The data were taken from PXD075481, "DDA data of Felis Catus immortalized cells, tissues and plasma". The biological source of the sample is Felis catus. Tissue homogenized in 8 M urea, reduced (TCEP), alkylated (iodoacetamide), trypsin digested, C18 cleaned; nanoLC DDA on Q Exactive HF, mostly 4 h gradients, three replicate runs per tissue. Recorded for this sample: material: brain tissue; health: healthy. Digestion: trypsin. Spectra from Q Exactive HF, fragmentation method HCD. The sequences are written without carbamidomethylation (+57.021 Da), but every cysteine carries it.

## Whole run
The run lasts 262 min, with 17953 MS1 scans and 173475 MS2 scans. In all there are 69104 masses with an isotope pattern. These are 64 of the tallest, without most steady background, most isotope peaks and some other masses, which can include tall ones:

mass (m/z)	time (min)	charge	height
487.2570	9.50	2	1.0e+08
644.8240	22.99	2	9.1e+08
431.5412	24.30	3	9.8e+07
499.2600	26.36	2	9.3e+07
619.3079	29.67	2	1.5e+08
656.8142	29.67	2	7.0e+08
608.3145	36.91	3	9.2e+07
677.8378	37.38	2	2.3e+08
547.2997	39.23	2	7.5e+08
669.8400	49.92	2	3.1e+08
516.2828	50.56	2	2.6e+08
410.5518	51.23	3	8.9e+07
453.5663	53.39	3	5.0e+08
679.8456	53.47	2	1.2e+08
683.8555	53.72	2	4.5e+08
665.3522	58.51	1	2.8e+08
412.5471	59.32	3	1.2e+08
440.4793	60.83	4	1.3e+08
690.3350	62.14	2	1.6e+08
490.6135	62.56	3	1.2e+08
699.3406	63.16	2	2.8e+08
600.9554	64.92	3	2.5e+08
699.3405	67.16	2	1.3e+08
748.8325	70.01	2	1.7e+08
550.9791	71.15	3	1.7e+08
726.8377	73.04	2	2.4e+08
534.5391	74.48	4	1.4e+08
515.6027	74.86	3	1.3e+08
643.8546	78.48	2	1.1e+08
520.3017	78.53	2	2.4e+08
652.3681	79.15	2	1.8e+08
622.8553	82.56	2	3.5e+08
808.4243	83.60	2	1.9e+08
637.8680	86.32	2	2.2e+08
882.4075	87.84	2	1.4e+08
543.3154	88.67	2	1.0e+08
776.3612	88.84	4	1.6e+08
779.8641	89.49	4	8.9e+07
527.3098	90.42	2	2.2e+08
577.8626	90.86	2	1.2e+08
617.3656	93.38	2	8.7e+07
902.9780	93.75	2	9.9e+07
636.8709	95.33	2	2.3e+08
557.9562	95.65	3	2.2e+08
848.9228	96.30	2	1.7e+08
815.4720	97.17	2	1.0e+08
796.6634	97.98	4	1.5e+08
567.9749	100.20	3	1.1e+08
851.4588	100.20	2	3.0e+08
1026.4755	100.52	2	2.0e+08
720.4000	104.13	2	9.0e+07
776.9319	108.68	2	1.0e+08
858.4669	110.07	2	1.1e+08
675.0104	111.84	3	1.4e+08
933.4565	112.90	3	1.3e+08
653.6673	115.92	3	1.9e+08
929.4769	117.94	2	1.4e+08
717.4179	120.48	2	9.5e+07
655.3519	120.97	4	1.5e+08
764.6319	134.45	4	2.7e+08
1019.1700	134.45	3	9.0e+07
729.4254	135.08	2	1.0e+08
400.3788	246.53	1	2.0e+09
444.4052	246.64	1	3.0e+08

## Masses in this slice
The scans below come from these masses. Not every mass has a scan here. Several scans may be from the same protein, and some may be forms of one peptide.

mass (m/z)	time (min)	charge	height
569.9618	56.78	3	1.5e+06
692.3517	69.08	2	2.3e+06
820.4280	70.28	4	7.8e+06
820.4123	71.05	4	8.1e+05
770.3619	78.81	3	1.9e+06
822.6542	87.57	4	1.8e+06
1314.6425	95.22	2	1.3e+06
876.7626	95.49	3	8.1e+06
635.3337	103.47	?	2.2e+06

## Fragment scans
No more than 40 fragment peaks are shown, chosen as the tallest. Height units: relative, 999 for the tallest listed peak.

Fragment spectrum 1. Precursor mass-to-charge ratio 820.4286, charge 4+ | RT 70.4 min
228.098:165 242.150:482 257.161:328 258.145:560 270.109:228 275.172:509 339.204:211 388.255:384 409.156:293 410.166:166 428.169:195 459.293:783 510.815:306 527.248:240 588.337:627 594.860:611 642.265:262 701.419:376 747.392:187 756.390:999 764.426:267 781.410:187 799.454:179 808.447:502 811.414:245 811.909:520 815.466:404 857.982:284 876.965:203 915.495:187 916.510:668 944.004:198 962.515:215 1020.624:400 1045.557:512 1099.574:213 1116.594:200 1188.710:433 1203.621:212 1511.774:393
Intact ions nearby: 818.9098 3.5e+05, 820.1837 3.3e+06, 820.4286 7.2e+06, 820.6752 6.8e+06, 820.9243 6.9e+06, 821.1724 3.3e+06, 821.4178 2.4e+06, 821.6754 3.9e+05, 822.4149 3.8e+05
ID: ESEPPKLTDEETGIIQPSVEHTLSKEEQK - 0.60
From: Microtubule-associated protein (MAP2, A0ABI7YUH5), if the peptide is right
Annotated peaks:
* 275.172 = y2
* 962.515 = y8
* 1099.574 = y9
* 1511.774 = y13
* 756.390 = y13++
* 876.965 = y15++
* 781.410 = b7
* 257.161 = y2-H2O
* 258.145 = y2-NH3
* 339.204 = int(IQP)

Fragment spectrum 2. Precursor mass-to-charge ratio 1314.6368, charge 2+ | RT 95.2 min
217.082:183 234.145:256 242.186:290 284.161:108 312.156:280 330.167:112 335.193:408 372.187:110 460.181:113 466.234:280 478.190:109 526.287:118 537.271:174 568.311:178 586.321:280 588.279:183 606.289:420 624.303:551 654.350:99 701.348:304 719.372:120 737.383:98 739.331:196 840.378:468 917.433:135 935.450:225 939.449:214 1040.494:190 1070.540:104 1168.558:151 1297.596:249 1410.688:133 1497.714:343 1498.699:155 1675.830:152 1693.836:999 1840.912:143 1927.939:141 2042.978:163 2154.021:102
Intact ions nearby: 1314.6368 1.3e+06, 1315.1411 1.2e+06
ID: DTLKQDSFPVSLEQTVTDSAMTSK - 0.99
From: Microtubule-associated protein (MAP2, A0ABI7YUH5)
Annotated peaks:
* 234.145 = y2
* 335.193 = y3
* 466.234 = y4
* 537.271 = y5
* 624.303 = y6
* 739.331 = y7
* 840.378 = y8
* 939.449 = y9
* 1040.494 = y10
* 1168.558 = y11
* 1297.596 = y12
* 1410.688 = y13
* 1497.714 = y14
* 1693.836 = y16
* 1840.912 = y17
* 1927.939 = y18
* 2042.978 = y19
* 217.082 = b2
* 330.167 = b3
* 586.321 = b5
* 701.348 = b6
* 935.450 = b8
* 606.289 = y6-H2O
* 1675.830 = y16-H2O
* 312.156 = b3-H2O
* 568.311 = b5-H2O
* 917.433 = b8-H2O
* 242.186 = int(LK)
* 284.161 = int(PVS)
* 372.187 = int(KQD)
* 526.287 = int(PVSLE)
* 654.350 = int(PVSLEQ)

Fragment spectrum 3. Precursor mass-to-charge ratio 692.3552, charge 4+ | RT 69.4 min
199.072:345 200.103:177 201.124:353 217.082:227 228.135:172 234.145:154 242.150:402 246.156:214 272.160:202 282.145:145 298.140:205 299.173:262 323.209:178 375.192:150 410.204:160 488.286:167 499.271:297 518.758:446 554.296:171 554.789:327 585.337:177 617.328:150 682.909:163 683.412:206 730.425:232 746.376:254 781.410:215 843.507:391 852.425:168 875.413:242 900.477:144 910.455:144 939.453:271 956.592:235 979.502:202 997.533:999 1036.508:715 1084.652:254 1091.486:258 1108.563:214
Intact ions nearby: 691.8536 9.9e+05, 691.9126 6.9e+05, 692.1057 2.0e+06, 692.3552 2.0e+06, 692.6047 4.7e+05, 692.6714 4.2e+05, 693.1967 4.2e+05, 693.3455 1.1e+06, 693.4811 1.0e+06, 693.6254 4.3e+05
ID: ESEPPKLTDEETGIIQPSVEHTLSK via the M+2 peak - 0.85
From: Microtubule-associated protein (MAP2, A0ABI7YUH5)
Annotated peaks:
* 234.145 = y2
* 585.337 = y5
* 900.477 = y8
* 997.533 = y9
* 499.271 = y9++
* 217.082 = b2
* 781.410 = b7
* 1108.563 = y10-NH3
* 554.296 = y10-H2O++
* 554.789 = y10-NH3++
* 199.072 = b2-H2O
* 272.160 = int(TGI)
* 323.209 = int(PPK)

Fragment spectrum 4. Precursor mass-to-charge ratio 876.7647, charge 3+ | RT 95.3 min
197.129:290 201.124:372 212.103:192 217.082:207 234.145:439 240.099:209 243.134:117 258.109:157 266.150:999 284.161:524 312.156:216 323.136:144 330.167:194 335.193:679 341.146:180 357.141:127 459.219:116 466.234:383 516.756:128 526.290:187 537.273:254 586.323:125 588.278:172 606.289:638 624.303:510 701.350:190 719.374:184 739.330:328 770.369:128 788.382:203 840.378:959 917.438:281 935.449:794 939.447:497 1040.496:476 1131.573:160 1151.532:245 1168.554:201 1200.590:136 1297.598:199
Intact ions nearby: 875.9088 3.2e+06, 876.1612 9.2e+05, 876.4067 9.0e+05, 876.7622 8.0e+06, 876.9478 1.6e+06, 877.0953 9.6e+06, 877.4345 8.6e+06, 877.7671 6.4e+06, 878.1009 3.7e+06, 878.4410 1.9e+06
The same neutral mass as scan 2, at another charge and at about the same time. The peaks in common include scan 2's y5, y6, y7, y8, y9, y10, y11 and y12.
ID: DTLKQDSFPVSLEQTVTDSAMTSK - 0.99
From: Microtubule-associated protein (MAP2, A0ABI7YUH5)
Annotated peaks:
* 234.145 = y2
* 335.193 = y3
* 466.234 = y4
* 537.273 = y5
* 624.303 = y6
* 739.330 = y7
* 840.378 = y8
* 939.447 = y9
* 1040.496 = y10
* 1168.554 = y11
* 1297.598 = y12
* 217.082 = b2
* 330.167 = b3
* 586.323 = b5
* 701.350 = b6
* 788.382 = b7
* 935.449 = b8
* 516.756 = b9++
* 1131.573 = b10
* 606.289 = y6-H2O
* 1151.532 = y11-NH3
* 312.156 = b3-H2O
* 770.369 = b7-H2O
* 917.438 = b8-H2O
* 459.219 = b8-H2O++
* 1200.590 = b11-H2O
* 197.129 = int(PV)
* 201.124 = int(SL)
* 240.099 = int(EQ-H2O)
* 243.134 = int(LE)
* 258.109 = int(EQ)
* 266.150 = int(PVS-H2O)
* 284.161 = int(PVS)
* 526.290 = int(PVSLE)

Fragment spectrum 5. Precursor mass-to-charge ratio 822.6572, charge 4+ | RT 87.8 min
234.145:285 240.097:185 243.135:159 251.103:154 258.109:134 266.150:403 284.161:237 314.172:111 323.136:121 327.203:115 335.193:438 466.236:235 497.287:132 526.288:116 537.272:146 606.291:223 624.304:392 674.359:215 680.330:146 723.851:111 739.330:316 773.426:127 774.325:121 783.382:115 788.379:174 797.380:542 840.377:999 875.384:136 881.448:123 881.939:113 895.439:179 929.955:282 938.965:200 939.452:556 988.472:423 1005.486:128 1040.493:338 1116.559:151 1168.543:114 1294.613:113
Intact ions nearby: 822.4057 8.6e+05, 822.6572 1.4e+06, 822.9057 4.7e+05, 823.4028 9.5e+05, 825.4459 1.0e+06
ID: GQDTTRDTLKQDSFPVSLEQTVTDSAMTSK via the M+1 peak - 0.90
From: Microtubule-associated protein (MAP2, A0ABI7YUH5)
Annotated peaks:
* 234.145 = y2
* 335.193 = y3
* 466.236 = y4
* 537.272 = y5
* 624.304 = y6
* 739.330 = y7
* 840.377 = y8
* 939.452 = y9
* 1040.493 = y10
* 1168.543 = y11
* 875.384 = b8
* 988.472 = b9
* 1116.559 = b10
* 680.330 = b12++
* 723.851 = b13++
* 797.380 = b14++
* 895.439 = b16++
* 938.965 = b17++
* 783.382 = b21+++
* 606.291 = y6-H2O
* 788.379 = b14-H2O++
* 929.955 = b17-H2O++
* 240.097 = int(EQ-H2O)
* 243.135 = int(LE)
* 258.109 = int(EQ)
* 266.150 = int(PVS-H2O)
* 284.161 = int(PVS)
* 526.288 = int(PVSLE)

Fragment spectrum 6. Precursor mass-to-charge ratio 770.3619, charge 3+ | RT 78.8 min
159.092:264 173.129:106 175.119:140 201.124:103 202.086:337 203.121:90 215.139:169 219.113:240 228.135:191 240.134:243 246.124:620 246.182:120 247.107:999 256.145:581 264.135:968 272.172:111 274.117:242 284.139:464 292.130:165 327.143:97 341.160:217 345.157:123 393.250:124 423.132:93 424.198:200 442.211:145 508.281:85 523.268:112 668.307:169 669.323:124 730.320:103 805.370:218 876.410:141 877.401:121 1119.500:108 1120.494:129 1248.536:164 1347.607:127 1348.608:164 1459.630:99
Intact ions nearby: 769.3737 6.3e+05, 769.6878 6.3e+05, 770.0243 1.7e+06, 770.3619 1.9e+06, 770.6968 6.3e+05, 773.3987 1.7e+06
ID: VMTEPAAVSEQSATQDLFQEK - 0.60 or PFPNYRANYNFRGMYNQR via the M+1 peak - 0.05
The fragments do not clearly separate these candidates.
From: Microtubule-associated protein (MAP2, A0ABI7YUH5), if the peptide is right
Annotated peaks under the best match:
* 876.410 = y16++
* 203.121 = a2

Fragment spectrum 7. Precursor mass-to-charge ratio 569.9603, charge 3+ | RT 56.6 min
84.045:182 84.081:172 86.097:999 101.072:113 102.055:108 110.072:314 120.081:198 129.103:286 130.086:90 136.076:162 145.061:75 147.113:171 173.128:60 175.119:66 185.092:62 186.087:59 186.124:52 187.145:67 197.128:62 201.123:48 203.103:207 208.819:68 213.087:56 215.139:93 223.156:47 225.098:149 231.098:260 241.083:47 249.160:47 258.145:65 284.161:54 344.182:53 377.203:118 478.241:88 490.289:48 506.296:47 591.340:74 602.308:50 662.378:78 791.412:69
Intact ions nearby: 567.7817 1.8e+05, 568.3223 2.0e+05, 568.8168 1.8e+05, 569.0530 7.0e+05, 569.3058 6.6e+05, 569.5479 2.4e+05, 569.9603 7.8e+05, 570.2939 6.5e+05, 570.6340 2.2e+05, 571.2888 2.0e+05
ID: TEISTLSGQEATLTEK - 0.99
From: Microtubule-associated protein (MAP2, A0ABI7YUH5)
Annotated peaks:
* 147.113 = y1
* 377.203 = y3
* 490.289 = y4
* 591.340 = y5
* 662.378 = y6
* 791.412 = y7
* 231.098 = b2
* 344.182 = b3
* 129.103 = y1-H2O
* 130.086 = y1-NH3
* 258.145 = y2-H2O
* 213.087 = b2-H2O
* 203.103 = a2
* 145.061 = int(SG)
* 173.128 = int(IS-CO)
* 186.087 = int(GQ)
* 187.145 = int(TL-CO)
* 197.128 = int(TL-H2O)
* 201.123 = int(IS)
* 215.139 = int(TL)
* 84.045 = imm. E-H2O
* 84.081 = imm. K-NH3
* 86.097 = imm. L/I
* 101.072 = imm. Q
* 102.055 = imm. E

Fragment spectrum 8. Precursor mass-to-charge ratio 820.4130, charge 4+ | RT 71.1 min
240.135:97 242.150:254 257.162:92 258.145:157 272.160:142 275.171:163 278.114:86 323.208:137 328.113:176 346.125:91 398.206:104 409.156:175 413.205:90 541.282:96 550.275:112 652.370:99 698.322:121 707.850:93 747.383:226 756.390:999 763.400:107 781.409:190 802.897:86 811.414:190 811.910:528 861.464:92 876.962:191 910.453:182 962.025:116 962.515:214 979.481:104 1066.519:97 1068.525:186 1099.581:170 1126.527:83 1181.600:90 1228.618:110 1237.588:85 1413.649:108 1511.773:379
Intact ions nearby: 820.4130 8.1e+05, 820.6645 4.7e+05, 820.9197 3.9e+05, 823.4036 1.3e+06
ID: ESEPPKLTDEETGIIQPSVEHTLSKEEQK - 0.90
From: Microtubule-associated protein (MAP2, A0ABI7YUH5)
Annotated peaks:
* 275.171 = y2
* 861.464 = y7
* 962.515 = y8
* 1099.581 = y9
* 1228.618 = y10
* 1511.773 = y13
* 756.390 = y13++
* 876.962 = y15++
* 346.125 = b3
* 781.409 = b7
* 1126.527 = b10
* 1413.649 = b13
* 257.162 = y2-H2O
* 258.145 = y2-NH3
* 541.282 = y9-H2O++
* 747.383 = y13-H2O++
* 328.113 = b3-H2O
* 763.400 = b7-H2O
* 979.481 = b9-H2O
* 698.322 = b13-H2O++
* 242.150 = int(IQ)
* 272.160 = int(TGI)
* 323.208 = int(PPK)
* 413.205 = int(PSVE)
* 652.370 = int(PPKLTD)

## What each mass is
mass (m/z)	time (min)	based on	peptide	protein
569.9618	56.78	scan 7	TEISTLSGQEATLTEK	MAP2
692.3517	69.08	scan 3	ESEPPKLTDEETGIIQPSVEHTLSK via the M+2 peak	MAP2
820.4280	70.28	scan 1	ESEPPKLTDEETGIIQPSVEHTLSKEEQK (uncertain)	MAP2, if the peptide is right
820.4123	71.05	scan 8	ESEPPKLTDEETGIIQPSVEHTLSKEEQK	MAP2
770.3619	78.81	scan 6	VMTEPAAVSEQSATQDLFQEK (uncertain)	MAP2, if the peptide is right
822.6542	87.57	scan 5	GQDTTRDTLKQDSFPVSLEQTVTDSAMTSK via the M+1 peak	MAP2
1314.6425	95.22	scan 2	DTLKQDSFPVSLEQTVTDSAMTSK	MAP2
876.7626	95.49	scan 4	DTLKQDSFPVSLEQTVTDSAMTSK	MAP2
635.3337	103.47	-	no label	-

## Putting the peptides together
- Scans 2, 3, 4, 5, 7 and 8: 5 peptides of Microtubule-associated protein (MAP2, A0ABI7YUH5). These scans cover residues 586-601 and 622-680 of its 2001 residues. Scans 1 and 6 may belong here too.